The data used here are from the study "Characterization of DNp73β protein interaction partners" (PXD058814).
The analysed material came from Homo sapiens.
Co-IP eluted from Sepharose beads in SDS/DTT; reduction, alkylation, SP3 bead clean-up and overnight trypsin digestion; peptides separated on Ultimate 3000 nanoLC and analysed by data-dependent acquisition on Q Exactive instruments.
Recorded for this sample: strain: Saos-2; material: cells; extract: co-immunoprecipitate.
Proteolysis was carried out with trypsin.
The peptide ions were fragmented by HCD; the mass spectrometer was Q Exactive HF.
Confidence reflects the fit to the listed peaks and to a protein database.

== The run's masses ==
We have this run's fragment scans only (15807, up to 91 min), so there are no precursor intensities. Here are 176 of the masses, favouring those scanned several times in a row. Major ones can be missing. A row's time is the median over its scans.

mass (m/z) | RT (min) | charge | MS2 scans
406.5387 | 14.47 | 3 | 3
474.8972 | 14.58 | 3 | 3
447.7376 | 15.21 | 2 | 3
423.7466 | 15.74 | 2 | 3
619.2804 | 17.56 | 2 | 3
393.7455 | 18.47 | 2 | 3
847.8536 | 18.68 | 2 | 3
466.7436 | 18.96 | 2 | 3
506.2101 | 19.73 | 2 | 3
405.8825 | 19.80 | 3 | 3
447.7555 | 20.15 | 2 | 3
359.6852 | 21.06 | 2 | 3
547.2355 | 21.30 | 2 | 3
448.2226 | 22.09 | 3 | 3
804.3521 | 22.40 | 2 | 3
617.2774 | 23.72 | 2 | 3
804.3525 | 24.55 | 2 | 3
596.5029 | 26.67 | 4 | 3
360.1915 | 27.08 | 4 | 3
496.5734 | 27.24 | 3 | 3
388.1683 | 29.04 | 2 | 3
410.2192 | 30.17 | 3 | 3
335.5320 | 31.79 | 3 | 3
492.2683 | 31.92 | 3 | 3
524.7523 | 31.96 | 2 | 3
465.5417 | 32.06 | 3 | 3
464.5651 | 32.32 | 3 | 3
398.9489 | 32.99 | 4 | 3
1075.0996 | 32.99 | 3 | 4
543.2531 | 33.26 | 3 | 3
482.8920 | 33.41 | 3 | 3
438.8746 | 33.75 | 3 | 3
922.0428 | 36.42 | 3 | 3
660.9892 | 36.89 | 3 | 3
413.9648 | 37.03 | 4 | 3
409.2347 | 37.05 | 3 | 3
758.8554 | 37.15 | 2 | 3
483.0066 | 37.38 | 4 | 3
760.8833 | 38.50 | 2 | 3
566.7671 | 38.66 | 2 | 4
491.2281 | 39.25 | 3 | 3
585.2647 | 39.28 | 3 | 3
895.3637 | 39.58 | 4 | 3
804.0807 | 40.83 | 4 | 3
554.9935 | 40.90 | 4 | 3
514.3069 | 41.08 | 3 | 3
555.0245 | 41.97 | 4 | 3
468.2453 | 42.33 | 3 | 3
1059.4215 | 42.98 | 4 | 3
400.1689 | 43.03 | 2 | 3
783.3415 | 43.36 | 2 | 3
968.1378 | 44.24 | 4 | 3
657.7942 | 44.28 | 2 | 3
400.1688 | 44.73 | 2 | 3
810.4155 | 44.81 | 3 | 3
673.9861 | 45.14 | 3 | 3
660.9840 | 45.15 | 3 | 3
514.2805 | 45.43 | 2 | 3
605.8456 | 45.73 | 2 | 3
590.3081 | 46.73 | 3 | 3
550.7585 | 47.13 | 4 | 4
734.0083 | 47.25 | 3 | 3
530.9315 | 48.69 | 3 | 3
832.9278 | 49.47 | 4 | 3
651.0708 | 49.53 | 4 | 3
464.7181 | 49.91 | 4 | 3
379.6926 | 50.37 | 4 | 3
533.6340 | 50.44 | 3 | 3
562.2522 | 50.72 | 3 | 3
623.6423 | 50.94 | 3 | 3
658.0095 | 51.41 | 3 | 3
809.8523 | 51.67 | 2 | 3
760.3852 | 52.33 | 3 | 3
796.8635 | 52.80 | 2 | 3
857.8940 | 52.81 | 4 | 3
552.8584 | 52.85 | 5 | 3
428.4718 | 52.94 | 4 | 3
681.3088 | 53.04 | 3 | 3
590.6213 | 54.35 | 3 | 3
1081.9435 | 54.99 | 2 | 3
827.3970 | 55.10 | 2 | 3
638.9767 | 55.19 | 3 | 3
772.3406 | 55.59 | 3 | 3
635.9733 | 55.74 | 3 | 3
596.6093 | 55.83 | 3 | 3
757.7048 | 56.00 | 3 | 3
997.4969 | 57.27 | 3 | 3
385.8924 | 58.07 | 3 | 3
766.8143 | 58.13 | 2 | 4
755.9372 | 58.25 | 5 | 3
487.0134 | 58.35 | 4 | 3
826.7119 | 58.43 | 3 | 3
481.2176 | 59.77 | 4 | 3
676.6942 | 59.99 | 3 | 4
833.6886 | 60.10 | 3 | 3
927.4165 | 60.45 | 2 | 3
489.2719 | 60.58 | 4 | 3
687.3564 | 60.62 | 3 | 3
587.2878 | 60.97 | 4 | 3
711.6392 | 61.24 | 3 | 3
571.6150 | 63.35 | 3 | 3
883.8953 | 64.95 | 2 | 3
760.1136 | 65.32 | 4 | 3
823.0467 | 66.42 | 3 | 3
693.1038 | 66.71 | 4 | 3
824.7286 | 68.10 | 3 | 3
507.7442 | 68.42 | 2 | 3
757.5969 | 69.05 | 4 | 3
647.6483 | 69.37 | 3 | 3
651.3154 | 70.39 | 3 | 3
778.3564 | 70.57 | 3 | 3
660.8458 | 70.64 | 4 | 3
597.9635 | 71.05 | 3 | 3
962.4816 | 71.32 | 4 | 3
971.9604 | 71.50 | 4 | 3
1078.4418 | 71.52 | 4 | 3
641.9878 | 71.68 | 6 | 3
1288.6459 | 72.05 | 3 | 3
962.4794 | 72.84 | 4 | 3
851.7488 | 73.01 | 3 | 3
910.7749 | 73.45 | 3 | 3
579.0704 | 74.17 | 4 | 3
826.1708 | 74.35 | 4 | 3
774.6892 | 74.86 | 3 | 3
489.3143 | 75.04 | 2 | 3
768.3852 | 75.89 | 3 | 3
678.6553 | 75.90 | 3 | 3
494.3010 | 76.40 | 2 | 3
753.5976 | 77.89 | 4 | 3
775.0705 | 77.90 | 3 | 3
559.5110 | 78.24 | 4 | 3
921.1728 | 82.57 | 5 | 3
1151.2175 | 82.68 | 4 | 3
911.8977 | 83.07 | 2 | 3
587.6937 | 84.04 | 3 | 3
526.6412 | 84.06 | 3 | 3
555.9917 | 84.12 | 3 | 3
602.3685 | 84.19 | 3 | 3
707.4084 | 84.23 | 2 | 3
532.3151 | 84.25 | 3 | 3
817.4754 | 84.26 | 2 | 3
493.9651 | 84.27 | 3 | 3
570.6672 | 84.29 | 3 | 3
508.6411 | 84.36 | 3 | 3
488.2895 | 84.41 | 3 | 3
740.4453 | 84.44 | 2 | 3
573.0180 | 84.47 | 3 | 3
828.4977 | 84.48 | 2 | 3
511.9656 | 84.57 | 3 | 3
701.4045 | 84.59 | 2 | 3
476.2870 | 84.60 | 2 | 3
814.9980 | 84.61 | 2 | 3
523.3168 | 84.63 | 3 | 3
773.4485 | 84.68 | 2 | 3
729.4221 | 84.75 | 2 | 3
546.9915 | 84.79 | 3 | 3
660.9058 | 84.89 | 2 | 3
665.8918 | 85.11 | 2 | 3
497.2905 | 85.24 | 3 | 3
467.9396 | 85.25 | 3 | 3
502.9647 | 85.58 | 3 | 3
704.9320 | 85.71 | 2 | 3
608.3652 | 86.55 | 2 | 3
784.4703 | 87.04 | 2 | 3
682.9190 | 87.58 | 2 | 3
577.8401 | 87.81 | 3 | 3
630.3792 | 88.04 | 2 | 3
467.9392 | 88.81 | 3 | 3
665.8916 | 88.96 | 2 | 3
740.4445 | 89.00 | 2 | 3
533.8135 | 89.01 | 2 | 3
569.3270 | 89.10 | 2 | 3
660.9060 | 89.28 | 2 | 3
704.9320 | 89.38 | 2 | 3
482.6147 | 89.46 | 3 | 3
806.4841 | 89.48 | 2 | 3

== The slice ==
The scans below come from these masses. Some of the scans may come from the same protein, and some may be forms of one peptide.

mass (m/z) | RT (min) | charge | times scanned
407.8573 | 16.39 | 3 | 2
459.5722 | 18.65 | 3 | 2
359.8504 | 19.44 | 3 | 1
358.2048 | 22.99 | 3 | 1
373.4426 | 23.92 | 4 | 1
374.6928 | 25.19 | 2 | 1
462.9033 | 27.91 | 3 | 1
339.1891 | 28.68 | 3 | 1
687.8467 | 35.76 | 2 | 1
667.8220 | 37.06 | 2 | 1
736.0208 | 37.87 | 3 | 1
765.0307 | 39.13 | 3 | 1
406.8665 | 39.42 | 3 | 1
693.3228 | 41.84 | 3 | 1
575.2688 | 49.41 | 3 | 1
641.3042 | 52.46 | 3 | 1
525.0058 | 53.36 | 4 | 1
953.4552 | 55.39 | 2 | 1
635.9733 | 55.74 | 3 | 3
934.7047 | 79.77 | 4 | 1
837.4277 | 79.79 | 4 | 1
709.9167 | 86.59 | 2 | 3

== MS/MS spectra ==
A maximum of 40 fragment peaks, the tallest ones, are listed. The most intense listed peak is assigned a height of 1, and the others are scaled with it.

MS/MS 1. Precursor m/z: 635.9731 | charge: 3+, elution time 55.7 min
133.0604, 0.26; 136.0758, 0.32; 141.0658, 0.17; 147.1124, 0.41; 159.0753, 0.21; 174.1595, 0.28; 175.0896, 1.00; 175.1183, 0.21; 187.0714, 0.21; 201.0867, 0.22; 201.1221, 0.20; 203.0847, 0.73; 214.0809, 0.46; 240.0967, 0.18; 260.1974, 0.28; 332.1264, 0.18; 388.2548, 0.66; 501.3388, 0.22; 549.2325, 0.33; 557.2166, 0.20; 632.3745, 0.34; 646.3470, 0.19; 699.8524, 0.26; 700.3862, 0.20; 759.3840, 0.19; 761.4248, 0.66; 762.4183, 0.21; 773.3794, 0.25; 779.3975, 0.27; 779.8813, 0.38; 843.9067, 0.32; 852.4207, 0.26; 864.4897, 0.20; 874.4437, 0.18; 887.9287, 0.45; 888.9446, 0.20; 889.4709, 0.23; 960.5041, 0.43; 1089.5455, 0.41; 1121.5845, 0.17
Likeliest peptide: MAEQDNKEAQEMIGALK
Match confidence: confident, 99%
From: Cytospin-A (SPECC1L, Q69YQ0)
Peak labels:
* 147.1124 = y1
* 175.0896 = a2
* 201.0867 = int AE
* 203.0847 = b2
* 260.1974 = y2
* 332.1264 = b3
* 388.2548 = y4
* 501.3388 = y5
* 632.3745 = y6
* 761.4248 = y7
* 779.3975 = y14-NH3²⁺
* 843.9067 = y15-NH3²⁺
* 852.4207 = y15²⁺
* 887.9287 = y16²⁺
* 889.4709 = y8
* 960.5041 = y9
* 1089.5455 = y10

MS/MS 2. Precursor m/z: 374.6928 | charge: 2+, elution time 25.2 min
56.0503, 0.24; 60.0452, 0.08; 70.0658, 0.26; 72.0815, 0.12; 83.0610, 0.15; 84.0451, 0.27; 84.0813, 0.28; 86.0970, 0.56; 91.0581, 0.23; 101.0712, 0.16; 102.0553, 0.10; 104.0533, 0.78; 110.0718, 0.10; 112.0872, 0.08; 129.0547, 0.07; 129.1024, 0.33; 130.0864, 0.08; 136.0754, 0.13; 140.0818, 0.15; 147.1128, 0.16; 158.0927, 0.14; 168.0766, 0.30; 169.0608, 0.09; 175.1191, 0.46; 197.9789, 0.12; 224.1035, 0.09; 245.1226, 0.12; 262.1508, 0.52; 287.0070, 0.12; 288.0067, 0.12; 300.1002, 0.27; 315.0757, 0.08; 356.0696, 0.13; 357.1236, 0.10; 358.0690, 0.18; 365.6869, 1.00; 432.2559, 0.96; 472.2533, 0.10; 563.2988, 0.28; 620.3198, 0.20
Likeliest peptide: QGMGLSR
Match confidence: confident, 99%
From: Cytospin-A (SPECC1L, Q69YQ0)
Peak labels:
* 60.0452 = immonium S
* 84.0451 = immonium Q-NH3
* 86.0970 = immonium L/I
* 101.0712 = a1
* 104.0533 = immonium M
* 112.0872 = immonium R-NH3
* 158.0927 = a2
* 168.0766 = b2-H2O
* 169.0608 = b2-NH3
* 175.1191 = y1
* 245.1226 = y2-NH3
* 262.1508 = y2
* 300.1002 = b3-NH3
* 357.1236 = b4-NH3
* 365.6869 = prec-H2O²⁺
* 432.2559 = y4
* 563.2988 = y5
* 620.3198 = y6

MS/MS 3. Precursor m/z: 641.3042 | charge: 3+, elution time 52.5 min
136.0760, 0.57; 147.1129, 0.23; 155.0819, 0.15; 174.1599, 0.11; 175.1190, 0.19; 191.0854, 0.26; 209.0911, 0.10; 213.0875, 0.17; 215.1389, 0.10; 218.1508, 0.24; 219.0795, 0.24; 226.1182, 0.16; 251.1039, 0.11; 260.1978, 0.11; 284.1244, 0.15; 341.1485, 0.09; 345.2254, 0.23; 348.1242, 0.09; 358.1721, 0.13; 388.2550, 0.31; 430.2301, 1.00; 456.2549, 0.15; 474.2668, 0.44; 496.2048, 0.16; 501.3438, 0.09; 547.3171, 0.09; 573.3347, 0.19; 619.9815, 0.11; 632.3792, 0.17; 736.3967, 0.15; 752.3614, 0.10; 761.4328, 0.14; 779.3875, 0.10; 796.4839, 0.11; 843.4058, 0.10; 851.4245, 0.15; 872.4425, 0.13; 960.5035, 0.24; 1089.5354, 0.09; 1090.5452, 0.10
Relative to scan 1, this peptide measures about 15.99 Da heavier. Shared peaks include scan 1's y1, y2, y4, y5, y6, y7 and y9. Shifted by that mass: that scan's b2 to 219.0795, b3 to 348.1242.
Likeliest peptide: M[+15.9949]AEQDNKEAQEMIGALK
Match confidence: confident, 99%
From: Cytospin-A (SPECC1L, Q69YQ0)
Peak labels:
* 147.1129 = y1
* 155.0819 = b2-CH4SO
* 191.0854 = a2
* 219.0795 = b2
* 260.1978 = y2
* 284.1244 = b3-CH4SO
* 348.1242 = b3
* 358.1721 = int DNK
* 388.2550 = y4
* 501.3438 = y5
* 632.3792 = y6
* 761.4328 = y7
* 779.3875 = y14-NH3²⁺
* 843.4058 = y15-H2O²⁺
* 872.4425 = y8-NH3
* 960.5035 = y9

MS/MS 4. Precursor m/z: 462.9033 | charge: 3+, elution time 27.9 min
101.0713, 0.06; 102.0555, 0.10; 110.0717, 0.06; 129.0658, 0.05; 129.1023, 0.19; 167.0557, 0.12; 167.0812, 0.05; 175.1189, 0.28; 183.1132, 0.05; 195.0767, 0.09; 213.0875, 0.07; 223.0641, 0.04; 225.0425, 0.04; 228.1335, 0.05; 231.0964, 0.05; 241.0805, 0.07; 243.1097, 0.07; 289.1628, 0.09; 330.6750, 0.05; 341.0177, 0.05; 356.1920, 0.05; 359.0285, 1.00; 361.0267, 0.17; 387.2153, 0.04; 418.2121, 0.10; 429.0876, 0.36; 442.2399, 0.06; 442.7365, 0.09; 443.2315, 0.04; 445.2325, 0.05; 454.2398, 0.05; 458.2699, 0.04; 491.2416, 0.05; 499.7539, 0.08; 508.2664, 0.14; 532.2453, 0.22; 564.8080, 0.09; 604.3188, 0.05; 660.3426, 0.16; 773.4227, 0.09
Likeliest peptide: EELNQLKNENR
Match confidence: confident, 99%
From: Cytospin-A (SPECC1L, Q69YQ0)
Peak labels:
* 101.0713 = immonium Q
* 102.0555 = a1
* 175.1189 = y1
* 231.0964 = a2
* 241.0805 = b2-H2O
* 289.1628 = y2
* 330.6750 = y5²⁺
* 356.1920 = int LNQ
* 387.2153 = y6²⁺
* 442.2399 = y7-H2O²⁺
* 442.7365 = y7-NH3²⁺
* 499.7539 = y8-NH3²⁺
* 508.2664 = y8²⁺
* 532.2453 = y4
* 564.8080 = y9²⁺
* 660.3426 = y5
* 773.4227 = y6

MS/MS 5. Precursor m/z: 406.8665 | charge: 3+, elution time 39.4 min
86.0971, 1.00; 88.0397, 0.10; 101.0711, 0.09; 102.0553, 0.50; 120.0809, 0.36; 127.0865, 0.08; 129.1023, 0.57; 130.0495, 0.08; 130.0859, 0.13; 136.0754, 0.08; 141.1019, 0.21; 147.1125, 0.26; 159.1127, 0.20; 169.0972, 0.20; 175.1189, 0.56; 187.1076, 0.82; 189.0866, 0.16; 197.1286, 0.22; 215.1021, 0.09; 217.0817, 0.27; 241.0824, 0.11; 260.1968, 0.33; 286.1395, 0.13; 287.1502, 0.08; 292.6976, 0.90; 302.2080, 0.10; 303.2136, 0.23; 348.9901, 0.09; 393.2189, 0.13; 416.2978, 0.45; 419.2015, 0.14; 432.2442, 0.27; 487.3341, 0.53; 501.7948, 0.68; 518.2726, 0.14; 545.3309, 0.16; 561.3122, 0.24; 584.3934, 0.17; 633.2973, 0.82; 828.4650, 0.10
Likeliest peptide: SEAQEEIGDLK
Match confidence: confident, 99%
From: Cytospin-A (SPECC1L, Q69YQ0)
Peak labels:
* 86.0971 = immonium L/I
* 88.0397 = immonium D
* 101.0711 = immonium Q
* 102.0553 = immonium E
* 129.1023 = y1-H2O
* 130.0859 = y1-NH3
* 147.1125 = y1
* 189.0866 = a2
* 217.0817 = b2
* 260.1968 = y2
* 286.1395 = int IGD
* 432.2442 = y4
* 545.3309 = y5
Probable second peptide in the scan: DVFRDPALKR, 3+, precursor 406.23. Ions: y1 175.1189, b2 215.1021, y2 303.2136, y3 416.2978, y4 487.3341, b4 518.2726, b5 633.2973

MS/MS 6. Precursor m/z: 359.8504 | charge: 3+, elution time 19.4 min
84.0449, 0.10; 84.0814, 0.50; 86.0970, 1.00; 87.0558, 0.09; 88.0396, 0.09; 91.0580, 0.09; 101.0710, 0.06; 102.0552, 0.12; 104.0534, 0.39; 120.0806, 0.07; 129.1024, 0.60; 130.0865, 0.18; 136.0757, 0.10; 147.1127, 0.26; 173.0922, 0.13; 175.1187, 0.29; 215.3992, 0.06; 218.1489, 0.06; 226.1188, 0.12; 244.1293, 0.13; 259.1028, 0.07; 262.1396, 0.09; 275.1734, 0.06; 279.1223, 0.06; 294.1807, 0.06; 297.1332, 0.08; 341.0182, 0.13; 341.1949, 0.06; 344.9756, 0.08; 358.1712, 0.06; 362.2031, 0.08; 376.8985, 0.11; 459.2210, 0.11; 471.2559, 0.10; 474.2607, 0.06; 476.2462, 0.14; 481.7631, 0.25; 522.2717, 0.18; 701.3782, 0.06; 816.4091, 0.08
Likeliest peptide: DKNLMNSGAK
Match confidence: confident, 99%
From: Unconventional myosin-Va (MYO5A, Q9Y4I1)
Peak labels:
* 84.0814 = immonium K-NH3
* 86.0970 = immonium L/I
* 87.0558 = immonium N
* 88.0396 = a1
* 104.0534 = immonium M
* 129.1024 = y1-H2O
* 130.0865 = y1-NH3
* 147.1127 = y1
* 173.0922 = y4-NH3²⁺
* 218.1489 = y2
* 226.1188 = b2-H2O
* 244.1293 = b2
* 259.1028 = int NSG
* 275.1734 = y3
* 358.1712 = b3
* 362.2031 = y4
* 459.2210 = y5-NH3
* 471.2559 = b4
* 476.2462 = y5
* 481.7631 = y9²⁺
* 816.4091 = y8-H2O

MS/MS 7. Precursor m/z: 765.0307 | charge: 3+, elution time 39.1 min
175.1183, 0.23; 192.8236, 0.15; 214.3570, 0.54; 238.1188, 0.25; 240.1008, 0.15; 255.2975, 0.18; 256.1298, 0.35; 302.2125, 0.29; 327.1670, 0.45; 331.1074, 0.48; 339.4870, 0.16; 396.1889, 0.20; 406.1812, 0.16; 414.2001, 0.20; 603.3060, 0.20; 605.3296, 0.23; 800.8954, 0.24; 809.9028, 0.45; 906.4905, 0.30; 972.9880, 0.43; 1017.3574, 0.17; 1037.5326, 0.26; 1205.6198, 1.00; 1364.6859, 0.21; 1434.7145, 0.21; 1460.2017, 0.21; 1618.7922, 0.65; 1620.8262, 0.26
Likeliest peptide: STC[+57.0215]PSAAPSASAPAMTTVENKSK
Match confidence: fairly confident, 90%
From: Cytospin-A (SPECC1L, Q69YQ0)
Peak labels:
* 238.1188 = int PSA-H2O
* 256.1298 = int PSA
* 327.1670 = int PSAA
* 331.1074 = b3-H2O
* 414.2001 = int PSASA
* 603.3060 = y11²⁺
* 605.3296 = y5
* 800.8954 = y16-H2O²⁺
* 809.9028 = y16²⁺
* 906.4905 = y8
* 972.9880 = y20²⁺
* 1037.5326 = y9
* 1205.6198 = y11
* 1434.7145 = y14
* 1618.7922 = y16

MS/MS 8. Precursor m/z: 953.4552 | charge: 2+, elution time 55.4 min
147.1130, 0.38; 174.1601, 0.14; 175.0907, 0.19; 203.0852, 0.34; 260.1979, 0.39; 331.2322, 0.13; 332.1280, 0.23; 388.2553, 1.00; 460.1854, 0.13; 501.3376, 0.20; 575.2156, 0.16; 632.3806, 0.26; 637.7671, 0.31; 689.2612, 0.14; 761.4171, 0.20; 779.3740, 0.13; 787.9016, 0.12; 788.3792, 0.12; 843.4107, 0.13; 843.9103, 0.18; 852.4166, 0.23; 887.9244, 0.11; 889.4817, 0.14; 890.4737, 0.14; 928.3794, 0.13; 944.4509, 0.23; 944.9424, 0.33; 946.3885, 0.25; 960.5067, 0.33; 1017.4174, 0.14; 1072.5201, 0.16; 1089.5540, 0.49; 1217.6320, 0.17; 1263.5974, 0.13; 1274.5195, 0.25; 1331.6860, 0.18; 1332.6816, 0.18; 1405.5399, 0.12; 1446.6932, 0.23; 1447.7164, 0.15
The same neutral mass as scan 1, in a different charge state and at about the same time. The peaks in common include that scan's y5, y6, y7, y8, y9, y10, y15²⁺ and y16²⁺.
Likeliest peptide: MAEQDNKEAQEMIGALK
Match confidence: confident, 99%
From: Cytospin-A (SPECC1L, Q69YQ0)
Peak labels:
* 147.1130 = y1
* 175.0907 = a2
* 203.0852 = b2
* 260.1979 = y2
* 331.2322 = y3
* 332.1280 = b3
* 388.2553 = y4
* 460.1854 = b4
* 501.3376 = y5
* 575.2156 = b5
* 632.3806 = y6
* 637.7671 = b11²⁺
* 689.2612 = b6
* 761.4171 = y7
* 779.3740 = y14-NH3²⁺
* 787.9016 = y14²⁺
* 843.4107 = y15-H2O²⁺
* 843.9103 = y15-NH3²⁺
* 852.4166 = y15²⁺
* 887.9244 = y16²⁺
* 889.4817 = y8
* 928.3794 = b8-H2O
* 944.4509 = prec-H2O²⁺
* 944.9424 = prec-NH3²⁺
* 946.3885 = b8
* 960.5067 = y9
* 1017.4174 = b9
* 1072.5201 = y10-NH3
* 1089.5540 = y10
* 1217.6320 = y11
* 1274.5195 = b11
* 1331.6860 = y12
* 1332.6816 = y12 iso1

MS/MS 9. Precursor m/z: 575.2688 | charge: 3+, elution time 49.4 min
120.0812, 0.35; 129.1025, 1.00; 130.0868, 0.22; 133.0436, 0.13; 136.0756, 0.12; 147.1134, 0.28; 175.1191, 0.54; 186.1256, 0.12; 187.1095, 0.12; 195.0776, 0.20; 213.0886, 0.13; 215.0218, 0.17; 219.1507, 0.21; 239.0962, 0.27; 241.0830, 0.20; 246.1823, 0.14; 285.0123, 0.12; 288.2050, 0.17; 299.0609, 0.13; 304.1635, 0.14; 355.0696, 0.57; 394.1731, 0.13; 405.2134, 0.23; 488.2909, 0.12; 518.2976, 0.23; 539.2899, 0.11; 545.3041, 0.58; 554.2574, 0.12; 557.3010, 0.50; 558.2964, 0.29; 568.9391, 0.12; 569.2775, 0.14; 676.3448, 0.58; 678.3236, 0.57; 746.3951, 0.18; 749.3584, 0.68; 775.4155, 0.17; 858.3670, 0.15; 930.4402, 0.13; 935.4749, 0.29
Likeliest peptide: GSSGNASEVSVAC[+57.0215]LTER
Match confidence: fairly confident, 90%
From: Cytospin-A (SPECC1L, Q69YQ0)
Peak labels:
* 133.0436 = immonium C(cam)
* 175.1191 = y1
* 304.1635 = y2
* 405.2134 = y3
* 518.2976 = y4
* 569.2775 = prec-H2O³⁺
* 678.3236 = y5
* 749.3584 = y6
* 858.3670 = b10-H2O
* 935.4749 = y8

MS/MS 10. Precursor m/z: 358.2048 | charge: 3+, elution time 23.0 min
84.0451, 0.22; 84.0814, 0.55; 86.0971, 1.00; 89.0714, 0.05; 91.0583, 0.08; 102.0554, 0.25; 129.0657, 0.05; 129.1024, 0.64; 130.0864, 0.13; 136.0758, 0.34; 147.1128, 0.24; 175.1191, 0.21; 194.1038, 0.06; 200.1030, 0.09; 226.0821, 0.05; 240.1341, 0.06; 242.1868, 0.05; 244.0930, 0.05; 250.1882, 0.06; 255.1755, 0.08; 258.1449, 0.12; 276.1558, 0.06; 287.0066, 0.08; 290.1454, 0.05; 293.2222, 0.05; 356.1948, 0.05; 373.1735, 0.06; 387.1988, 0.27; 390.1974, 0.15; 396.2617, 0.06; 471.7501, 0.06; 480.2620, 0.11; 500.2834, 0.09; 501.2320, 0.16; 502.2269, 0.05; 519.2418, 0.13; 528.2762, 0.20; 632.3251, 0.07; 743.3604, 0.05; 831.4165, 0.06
Likeliest peptide: LKAQLENEK
Match confidence: confident, 99%
From: Cytospin-A (SPECC1L, Q69YQ0)
Peak labels:
* 84.0451 = immonium E-H2O
* 84.0814 = immonium K-NH3
* 86.0971 = immonium L/I
* 102.0554 = immonium E
* 129.1024 = y1-H2O
* 130.0864 = y1-NH3
* 147.1128 = y1
* 242.1868 = b2
* 258.1449 = y2-H2O
* 276.1558 = y2
* 373.1735 = y3-NH3
* 390.1974 = y3
* 471.7501 = y8-NH3²⁺
* 480.2620 = y8²⁺
* 501.2320 = y4-H2O
* 519.2418 = y4
* 632.3251 = y5
* 743.3604 = y6-NH3
* 831.4165 = y7

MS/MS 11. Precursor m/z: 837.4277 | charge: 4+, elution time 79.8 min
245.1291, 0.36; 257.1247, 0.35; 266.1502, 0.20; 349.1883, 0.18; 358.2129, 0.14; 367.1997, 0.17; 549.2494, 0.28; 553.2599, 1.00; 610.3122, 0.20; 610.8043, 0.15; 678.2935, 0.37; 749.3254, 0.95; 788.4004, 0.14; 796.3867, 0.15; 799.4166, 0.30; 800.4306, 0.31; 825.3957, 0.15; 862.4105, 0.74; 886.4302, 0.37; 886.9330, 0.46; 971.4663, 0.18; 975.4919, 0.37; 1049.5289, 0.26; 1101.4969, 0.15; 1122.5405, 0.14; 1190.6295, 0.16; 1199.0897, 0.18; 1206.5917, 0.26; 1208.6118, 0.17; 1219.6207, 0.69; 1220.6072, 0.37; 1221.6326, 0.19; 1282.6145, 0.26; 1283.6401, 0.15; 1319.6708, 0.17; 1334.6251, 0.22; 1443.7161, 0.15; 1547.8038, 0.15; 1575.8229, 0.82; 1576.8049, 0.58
Likeliest peptide: AGQLDAEAAGLREPPVPPATADPFLLAESDEAK
Match confidence: fairly confident, 90%
From: Leucine zipper putative tumor suppressor 2 (LZTS2, Q9BRK4)
Peak labels:
* 245.1291 = int PF
* 257.1247 = b3
* 266.1502 = int PPA
* 358.2129 = int PFL
* 549.2494 = y5
* 553.2599 = int PPATAD
* 610.3122 = y11²⁺
* 678.2935 = y6
* 749.3254 = y7
* 788.4004 = b16²⁺
* 862.4105 = y8
* 886.4302 = y17²⁺
* 886.9330 = y17²⁺ iso1
* 975.4919 = y9
* 1122.5405 = y10
* 1219.6207 = y11
* 1282.6145 = b13
* 1334.6251 = y12
* 1547.8038 = a16
* 1575.8229 = b16

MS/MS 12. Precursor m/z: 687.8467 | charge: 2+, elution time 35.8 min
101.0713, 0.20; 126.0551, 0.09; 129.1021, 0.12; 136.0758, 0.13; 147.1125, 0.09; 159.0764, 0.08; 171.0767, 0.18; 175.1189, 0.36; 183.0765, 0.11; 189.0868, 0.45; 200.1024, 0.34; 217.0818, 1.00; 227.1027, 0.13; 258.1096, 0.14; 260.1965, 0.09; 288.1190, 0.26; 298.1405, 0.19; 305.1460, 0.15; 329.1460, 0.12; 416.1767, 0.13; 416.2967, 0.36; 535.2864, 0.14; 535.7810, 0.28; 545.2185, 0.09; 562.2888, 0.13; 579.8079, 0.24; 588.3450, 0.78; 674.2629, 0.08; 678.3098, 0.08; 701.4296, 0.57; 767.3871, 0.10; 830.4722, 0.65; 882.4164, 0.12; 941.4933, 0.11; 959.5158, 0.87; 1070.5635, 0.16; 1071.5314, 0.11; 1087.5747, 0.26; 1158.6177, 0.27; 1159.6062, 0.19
Compared with scan 5, the neutral mass is about 156.10 Da heavier. Recurring here: scan 5's b2. Moved by the same mass: scan 5's y2 to 416.2967 (y3 here), y4 to 588.3450 (y5 here), y5 to 701.4296 (y6 here).
Likeliest peptide: SEAQEEIGDLKR
Match confidence: confident, 99%
From: Cytospin-A (SPECC1L, Q69YQ0)
Peak labels:
* 101.0713 = immonium Q
* 175.1189 = y1
* 189.0868 = a2
* 200.1024 = int AQ
* 217.0818 = b2
* 258.1096 = int QE
* 288.1190 = b3
* 329.1460 = int EAQ
* 416.1767 = b4
* 416.2967 = y3
* 535.2864 = y9-H2O²⁺
* 535.7810 = y9-NH3²⁺
* 545.2185 = b5
* 579.8079 = y10²⁺
* 588.3450 = y5
* 674.2629 = b6
* 701.4296 = y6
* 830.4722 = y7
* 959.5158 = y8
* 1087.5747 = y9
* 1158.6177 = y10

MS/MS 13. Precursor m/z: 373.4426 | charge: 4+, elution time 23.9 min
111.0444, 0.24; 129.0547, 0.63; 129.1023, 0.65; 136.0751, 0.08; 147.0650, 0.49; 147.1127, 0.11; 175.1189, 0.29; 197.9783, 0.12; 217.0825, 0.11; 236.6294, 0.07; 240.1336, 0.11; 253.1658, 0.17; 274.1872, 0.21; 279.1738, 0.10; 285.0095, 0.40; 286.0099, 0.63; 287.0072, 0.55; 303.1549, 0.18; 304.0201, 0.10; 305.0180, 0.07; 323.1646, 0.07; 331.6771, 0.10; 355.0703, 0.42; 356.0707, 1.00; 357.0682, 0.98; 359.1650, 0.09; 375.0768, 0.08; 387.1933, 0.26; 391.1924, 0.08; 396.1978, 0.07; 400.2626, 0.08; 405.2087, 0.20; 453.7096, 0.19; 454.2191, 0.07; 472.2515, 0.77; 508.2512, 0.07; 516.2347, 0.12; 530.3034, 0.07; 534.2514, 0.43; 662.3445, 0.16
Likeliest peptide: LRSDLDEKETER
Match confidence: confident, 99%
From: Cytospin-A (SPECC1L, Q69YQ0)
Peak labels:
* 175.1189 = y1
* 236.6294 = b4²⁺
* 253.1658 = b2-NH3
* 323.1646 = y5-NH3²⁺
* 331.6771 = y5²⁺
* 359.1650 = int RSD
* 396.1978 = y6²⁺
* 405.2087 = y3
* 453.7096 = y7²⁺
* 472.2515 = b4
* 534.2514 = y4
* 662.3445 = y5

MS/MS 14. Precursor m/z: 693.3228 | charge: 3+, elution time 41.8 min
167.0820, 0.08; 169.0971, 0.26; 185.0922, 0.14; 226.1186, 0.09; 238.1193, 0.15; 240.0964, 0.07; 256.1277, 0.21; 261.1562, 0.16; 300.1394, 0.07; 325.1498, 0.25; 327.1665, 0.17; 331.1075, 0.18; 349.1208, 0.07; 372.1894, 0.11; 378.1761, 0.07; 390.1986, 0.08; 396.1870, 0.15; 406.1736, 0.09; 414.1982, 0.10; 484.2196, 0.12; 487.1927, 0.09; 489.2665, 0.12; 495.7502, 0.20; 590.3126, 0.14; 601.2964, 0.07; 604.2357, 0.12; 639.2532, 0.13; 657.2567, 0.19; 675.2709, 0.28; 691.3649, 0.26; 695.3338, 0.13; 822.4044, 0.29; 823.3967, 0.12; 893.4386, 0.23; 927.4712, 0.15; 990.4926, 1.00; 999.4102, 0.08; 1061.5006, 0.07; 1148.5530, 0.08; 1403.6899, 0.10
Relative to scan 7, the neutral mass is about 215.12 Da lighter. Shifted by that mass, divided by the ion's charge: scan 7's y5 to 390.1986 (y3 here), y8 to 691.3649 (y6 here), y9 to 822.4044 (y7 here), y11 to 990.4926 (y9 here), y11²⁺ to 495.7502 (y9²⁺ here).
Likeliest peptide: STC[+57.0215]PSAAPSASAPAMTTVENK
Match confidence: confident, 99%
From: Cytospin-A (SPECC1L, Q69YQ0)
Peak labels:
* 167.0820 = int PS-H2O
* 169.0971 = int AP
* 185.0922 = int PS
* 238.1193 = int PSA-H2O
* 256.1277 = int PSA
* 261.1562 = y2
* 300.1394 = int PAM
* 327.1665 = int PSAA
* 331.1075 = b3-H2O
* 349.1208 = b3
* 372.1894 = y3-H2O
* 390.1986 = y3
* 414.1982 = int PSASA
* 489.2665 = y4
* 495.7502 = y9²⁺
* 590.3126 = y5
* 601.2964 = y12-H2O²⁺
* 604.2357 = b6
* 657.2567 = b7-H2O
* 675.2709 = b7
* 691.3649 = y6
* 822.4044 = y7
* 893.4386 = y8
* 990.4926 = y9
* 999.4102 = b11-H2O
* 1148.5530 = y11
* 1403.6899 = y14

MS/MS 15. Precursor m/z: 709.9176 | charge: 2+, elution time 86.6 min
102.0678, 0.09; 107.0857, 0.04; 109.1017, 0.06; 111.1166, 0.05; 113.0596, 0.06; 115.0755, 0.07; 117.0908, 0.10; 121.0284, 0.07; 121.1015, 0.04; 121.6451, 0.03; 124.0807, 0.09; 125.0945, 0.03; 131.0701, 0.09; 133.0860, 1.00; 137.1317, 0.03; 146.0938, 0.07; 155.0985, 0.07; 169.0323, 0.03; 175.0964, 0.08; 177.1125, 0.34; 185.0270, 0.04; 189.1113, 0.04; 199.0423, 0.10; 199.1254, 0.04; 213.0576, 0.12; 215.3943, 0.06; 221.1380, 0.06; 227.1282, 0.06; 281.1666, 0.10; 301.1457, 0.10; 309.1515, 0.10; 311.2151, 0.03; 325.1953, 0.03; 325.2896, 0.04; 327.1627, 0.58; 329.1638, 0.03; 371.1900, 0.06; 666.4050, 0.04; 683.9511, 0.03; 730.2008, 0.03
Likeliest peptide: unknown

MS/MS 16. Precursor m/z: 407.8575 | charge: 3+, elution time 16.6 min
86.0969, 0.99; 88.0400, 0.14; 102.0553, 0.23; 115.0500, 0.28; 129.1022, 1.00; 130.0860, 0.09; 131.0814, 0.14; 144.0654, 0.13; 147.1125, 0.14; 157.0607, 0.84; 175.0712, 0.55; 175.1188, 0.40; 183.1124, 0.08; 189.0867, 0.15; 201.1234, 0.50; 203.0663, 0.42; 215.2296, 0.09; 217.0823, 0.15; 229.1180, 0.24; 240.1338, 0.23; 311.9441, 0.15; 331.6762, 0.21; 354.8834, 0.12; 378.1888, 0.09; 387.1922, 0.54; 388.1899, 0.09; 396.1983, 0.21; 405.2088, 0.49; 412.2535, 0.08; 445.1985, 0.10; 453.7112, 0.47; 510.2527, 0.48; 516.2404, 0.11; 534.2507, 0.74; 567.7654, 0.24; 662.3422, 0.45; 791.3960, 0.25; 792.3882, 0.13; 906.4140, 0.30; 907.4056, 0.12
Compared with scan 13, this peptide measures about 269.19 Da lighter. Recurring here: scan 13's y1, y3, y4, y5, y5²⁺, y6²⁺ and y7²⁺. Moved by the same mass: scan 13's b4 to 203.0663 (b2 here).
Likeliest peptide: SDLDEKETER
Match confidence: confident, 99%
From: Cytospin-A (SPECC1L, Q69YQ0)
Peak labels:
* 86.0969 = immonium L/I
* 88.0400 = immonium D
* 102.0553 = immonium E
* 175.0712 = a2
* 175.1188 = y1
* 201.1234 = int DL-CO
* 203.0663 = b2
* 229.1180 = int DL
* 331.6762 = y5²⁺
* 396.1983 = y6²⁺
* 405.2088 = y3
* 445.1985 = y7-NH3²⁺
* 453.7112 = y7²⁺
* 510.2527 = y8²⁺
* 516.2404 = y4-H2O
* 534.2507 = y4
* 567.7654 = y9²⁺
* 662.3422 = y5
* 906.4140 = y7

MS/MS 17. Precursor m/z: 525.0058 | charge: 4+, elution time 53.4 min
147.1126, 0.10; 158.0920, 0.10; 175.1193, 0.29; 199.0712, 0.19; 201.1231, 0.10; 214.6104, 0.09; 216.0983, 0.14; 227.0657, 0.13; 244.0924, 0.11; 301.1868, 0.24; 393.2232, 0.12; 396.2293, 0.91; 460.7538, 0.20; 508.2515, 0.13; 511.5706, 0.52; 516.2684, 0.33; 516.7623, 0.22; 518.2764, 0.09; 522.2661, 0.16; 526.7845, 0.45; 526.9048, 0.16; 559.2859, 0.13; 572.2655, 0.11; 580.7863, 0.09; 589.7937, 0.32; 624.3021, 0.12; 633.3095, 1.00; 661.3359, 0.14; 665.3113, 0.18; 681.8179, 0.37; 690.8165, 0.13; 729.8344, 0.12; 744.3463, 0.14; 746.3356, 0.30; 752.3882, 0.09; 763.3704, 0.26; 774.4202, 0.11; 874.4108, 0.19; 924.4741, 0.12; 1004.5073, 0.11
Likeliest peptide: QGGSPVIEGVDDAKEMAHTR
Match confidence: fairly confident, 90%
From: Unconventional myosin-Va (MYO5A, Q9Y4I1)
Peak labels:
* 158.0920 = a2
* 175.1193 = y1
* 508.2515 = b6-H2O
* 665.3113 = y12²⁺
* 729.8344 = y13²⁺
* 744.3463 = y6
* 924.4741 = b10

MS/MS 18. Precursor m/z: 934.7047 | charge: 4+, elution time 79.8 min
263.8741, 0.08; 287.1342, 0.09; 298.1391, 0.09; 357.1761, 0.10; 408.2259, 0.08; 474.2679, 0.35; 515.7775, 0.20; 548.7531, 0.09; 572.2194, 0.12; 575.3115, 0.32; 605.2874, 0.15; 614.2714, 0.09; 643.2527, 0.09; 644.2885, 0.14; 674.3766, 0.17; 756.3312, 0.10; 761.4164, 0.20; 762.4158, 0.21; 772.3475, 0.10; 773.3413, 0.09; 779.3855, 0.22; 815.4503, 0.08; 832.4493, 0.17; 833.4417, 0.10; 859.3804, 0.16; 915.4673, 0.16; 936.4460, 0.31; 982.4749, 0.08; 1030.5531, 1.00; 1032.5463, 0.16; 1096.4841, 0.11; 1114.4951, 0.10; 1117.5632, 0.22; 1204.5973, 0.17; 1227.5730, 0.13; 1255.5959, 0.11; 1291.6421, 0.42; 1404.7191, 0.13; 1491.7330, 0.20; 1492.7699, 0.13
Likeliest peptide: DISAQEGASPASLMAMGTTSPQLSLSSSPTASVTPTTR
Match confidence: fairly confident, 90%
From: Cytospin-A (SPECC1L, Q69YQ0)
Peak labels:
* 287.1342 = int SAQ
* 298.1391 = b3-H2O
* 357.1761 = int SPTA
* 474.2679 = y4
* 515.7775 = y10²⁺
* 575.3115 = y5
* 644.2885 = b6
* 674.3766 = y6
* 761.4164 = y7
* 772.3475 = b8
* 832.4493 = y8
* 859.3804 = b9
* 915.4673 = y18²⁺
* 1030.5531 = y10
* 1096.4841 = b12-H2O
* 1114.4951 = b12
* 1117.5632 = y11
* 1204.5973 = y12
* 1227.5730 = b13
* 1291.6421 = y13
* 1404.7191 = y14
* 1491.7330 = y15

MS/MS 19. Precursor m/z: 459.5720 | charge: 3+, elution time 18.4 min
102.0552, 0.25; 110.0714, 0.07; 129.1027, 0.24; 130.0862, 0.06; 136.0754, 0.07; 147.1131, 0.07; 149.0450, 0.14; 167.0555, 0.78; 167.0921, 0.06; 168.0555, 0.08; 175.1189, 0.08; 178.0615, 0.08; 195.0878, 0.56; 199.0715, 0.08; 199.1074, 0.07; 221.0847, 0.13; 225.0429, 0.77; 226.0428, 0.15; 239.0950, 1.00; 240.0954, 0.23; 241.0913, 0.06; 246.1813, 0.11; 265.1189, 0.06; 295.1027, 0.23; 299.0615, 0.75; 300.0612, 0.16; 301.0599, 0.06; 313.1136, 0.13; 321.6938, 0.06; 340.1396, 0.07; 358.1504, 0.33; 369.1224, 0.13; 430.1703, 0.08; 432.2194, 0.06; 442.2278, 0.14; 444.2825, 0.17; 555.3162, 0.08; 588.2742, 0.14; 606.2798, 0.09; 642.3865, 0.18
Likeliest peptide: RSSTSSEPTPTVK
Match confidence: fairly confident, 90%
From: Cytospin-A (SPECC1L, Q69YQ0)
Peak labels:
* 102.0552 = immonium E
* 129.1027 = y1-H2O
* 130.0862 = y1-NH3
* 147.1131 = y1
* 246.1813 = y2
* 321.6938 = y6²⁺
* 432.2194 = b4
* 444.2825 = y4
* 588.2742 = b6-H2O
* 606.2798 = b6
* 642.3865 = y6

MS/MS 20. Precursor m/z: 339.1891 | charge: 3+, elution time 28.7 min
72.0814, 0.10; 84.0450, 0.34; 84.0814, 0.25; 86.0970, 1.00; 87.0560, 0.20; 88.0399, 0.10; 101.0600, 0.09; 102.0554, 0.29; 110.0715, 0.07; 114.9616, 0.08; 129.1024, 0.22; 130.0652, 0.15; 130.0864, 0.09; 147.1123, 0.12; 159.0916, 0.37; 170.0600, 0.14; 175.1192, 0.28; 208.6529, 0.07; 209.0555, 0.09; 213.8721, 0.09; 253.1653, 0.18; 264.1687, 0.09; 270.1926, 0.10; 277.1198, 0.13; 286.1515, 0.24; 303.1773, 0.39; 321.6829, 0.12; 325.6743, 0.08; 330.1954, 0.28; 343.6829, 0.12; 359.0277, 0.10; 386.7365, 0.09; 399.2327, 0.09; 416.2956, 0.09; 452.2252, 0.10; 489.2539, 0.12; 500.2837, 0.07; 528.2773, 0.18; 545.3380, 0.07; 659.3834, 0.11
Likeliest peptide: NELNELRK
Match confidence: confident, 99%
From: Unconventional myosin-Va (MYO5A, Q9Y4I1)
Peak labels:
* 84.0450 = immonium E-H2O
* 84.0814 = immonium K-NH3
* 86.0970 = immonium L/I
* 87.0560 = a1
* 102.0554 = immonium E
* 129.1024 = y1-H2O
* 130.0864 = y1-NH3
* 147.1123 = y1
* 208.6529 = y3²⁺
* 264.1687 = y4-H2O²⁺
* 321.6829 = y5-NH3²⁺
* 330.1954 = y5²⁺
* 386.7365 = y6²⁺
* 399.2327 = int ELR
* 416.2956 = y3
* 545.3380 = y4
* 659.3834 = y5

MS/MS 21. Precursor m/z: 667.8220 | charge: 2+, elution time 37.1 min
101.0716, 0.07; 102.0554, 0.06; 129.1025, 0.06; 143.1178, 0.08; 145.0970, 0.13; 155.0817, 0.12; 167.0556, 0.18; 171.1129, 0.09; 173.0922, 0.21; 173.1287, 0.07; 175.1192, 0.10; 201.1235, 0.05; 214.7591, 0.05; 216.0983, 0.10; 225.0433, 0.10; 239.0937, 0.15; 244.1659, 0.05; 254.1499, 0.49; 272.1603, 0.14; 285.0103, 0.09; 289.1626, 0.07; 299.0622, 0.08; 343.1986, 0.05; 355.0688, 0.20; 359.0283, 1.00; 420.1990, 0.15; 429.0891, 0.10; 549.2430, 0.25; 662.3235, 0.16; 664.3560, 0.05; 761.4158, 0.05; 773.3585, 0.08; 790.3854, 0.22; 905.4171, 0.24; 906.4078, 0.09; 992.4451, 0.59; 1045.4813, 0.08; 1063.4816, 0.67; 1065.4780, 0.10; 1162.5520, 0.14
Likeliest peptide: ATVASDQIEMNR
Match confidence: confident, 99%
From: Cytospin-A (SPECC1L, Q69YQ0)
Peak labels:
* 101.0716 = immonium Q
* 102.0554 = immonium E
* 143.1178 = int VA-CO
* 145.0970 = a2
* 155.0817 = b2-H2O
* 171.1129 = int VA
* 173.0922 = b2
* 173.1287 = int TV-CO
* 175.1192 = y1
* 201.1235 = int TV
* 244.1659 = a3
* 254.1499 = b3-H2O
* 272.1603 = b3
* 289.1626 = y2
* 343.1986 = b4
* 420.1990 = y3
* 549.2430 = y4
* 662.3235 = y5
* 773.3585 = y6-NH3
* 790.3854 = y6
* 905.4171 = y7
* 992.4451 = y8
* 1045.4813 = y9-H2O
* 1063.4816 = y9
* 1162.5520 = y10

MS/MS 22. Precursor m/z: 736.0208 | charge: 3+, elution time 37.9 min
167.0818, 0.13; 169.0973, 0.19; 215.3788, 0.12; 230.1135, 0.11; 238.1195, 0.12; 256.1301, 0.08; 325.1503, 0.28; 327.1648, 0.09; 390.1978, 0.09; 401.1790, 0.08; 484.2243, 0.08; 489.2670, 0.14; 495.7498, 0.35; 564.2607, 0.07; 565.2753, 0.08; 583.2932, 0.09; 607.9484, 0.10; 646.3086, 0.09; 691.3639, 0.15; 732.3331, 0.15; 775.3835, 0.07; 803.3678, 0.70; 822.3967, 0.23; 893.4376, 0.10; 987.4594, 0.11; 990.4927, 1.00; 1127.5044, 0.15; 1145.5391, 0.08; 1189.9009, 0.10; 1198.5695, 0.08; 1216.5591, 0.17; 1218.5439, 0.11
Compared with scan 14, this peptide measures about 128.09 Da heavier. Recurring here: scan 14's y3, y4, y6, y7, y8, y9 and y9²⁺. Shifted by that mass: that scan's b6 to 732.3331 (b7 here), b7 to 803.3678 (b8 here).
Likeliest peptide: KSTC[+57.0215]PSAAPSASAPAMTTVENK
Match confidence: fairly confident, 90%
From: Cytospin-A (SPECC1L, Q69YQ0)
Peak labels:
* 169.0973 = int AP
* 230.1135 = int SAA
* 238.1195 = int PSA-H2O
* 256.1301 = int PSA
* 327.1648 = int PSAA
* 390.1978 = y3
* 489.2670 = y4
* 495.7498 = y9²⁺
* 564.2607 = b12-H2O²⁺
* 691.3639 = y6
* 732.3331 = b7
* 803.3678 = b8
* 822.3967 = y7
* 893.4376 = y8
* 987.4594 = b10
* 990.4927 = y9
* 1127.5044 = b12-H2O
* 1216.5591 = b13

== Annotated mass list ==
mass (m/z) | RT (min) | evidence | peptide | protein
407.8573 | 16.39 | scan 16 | SDLDEKETER | SPECC1L
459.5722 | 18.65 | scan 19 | RSSTSSEPTPTVK | SPECC1L
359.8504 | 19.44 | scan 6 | DKNLMNSGAK | MYO5A
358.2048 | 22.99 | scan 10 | LKAQLENEK | SPECC1L
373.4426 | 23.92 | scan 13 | LRSDLDEKETER | SPECC1L
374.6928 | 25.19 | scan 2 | QGMGLSR | SPECC1L
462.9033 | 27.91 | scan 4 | EELNQLKNENR | SPECC1L
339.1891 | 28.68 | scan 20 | NELNELRK | MYO5A
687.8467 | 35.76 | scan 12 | SEAQEEIGDLKR | SPECC1L
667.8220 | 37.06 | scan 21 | ATVASDQIEMNR | SPECC1L
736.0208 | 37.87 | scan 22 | KSTC[+57.0215]PSAAPSASAPAMTTVENK | SPECC1L
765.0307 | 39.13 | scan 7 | STC[+57.0215]PSAAPSASAPAMTTVENKSK | SPECC1L
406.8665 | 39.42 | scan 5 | SEAQEEIGDLK | SPECC1L
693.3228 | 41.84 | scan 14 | STC[+57.0215]PSAAPSASAPAMTTVENK | SPECC1L
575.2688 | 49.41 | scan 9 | GSSGNASEVSVAC[+57.0215]LTER | SPECC1L
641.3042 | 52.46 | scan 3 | M[+15.9949]AEQDNKEAQEMIGALK | SPECC1L
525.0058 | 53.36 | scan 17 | QGGSPVIEGVDDAKEMAHTR | MYO5A
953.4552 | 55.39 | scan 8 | MAEQDNKEAQEMIGALK | SPECC1L
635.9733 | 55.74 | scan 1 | MAEQDNKEAQEMIGALK | SPECC1L
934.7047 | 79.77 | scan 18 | DISAQEGASPASLMAMGTTSPQLSLSSSPTASVTPTTR | SPECC1L
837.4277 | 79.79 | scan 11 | AGQLDAEAAGLREPPVPPATADPFLLAESDEAK | LZTS2
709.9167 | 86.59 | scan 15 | not assigned | -

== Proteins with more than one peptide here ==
- Scans 1, 2, 3, 4, 5, 7, 8, 9, 10, 12, 13, 14, 16, 18, 19, 21 and 22: 15 peptides of Cytospin-A (SPECC1L, Q69YQ0). These scans cover residues 76-99, 255-265, 383-399, 522-538, 567-587, 672-683, 765-776, 823-842 and 954-991 of its 1117 residues.
- Scans 6, 17 and 20: 3 peptides of Unconventional myosin-Va (MYO5A, Q9Y4I1). These scans cover residues 290-309, 1220-1227 and 1732-1741 of its 1855 residues.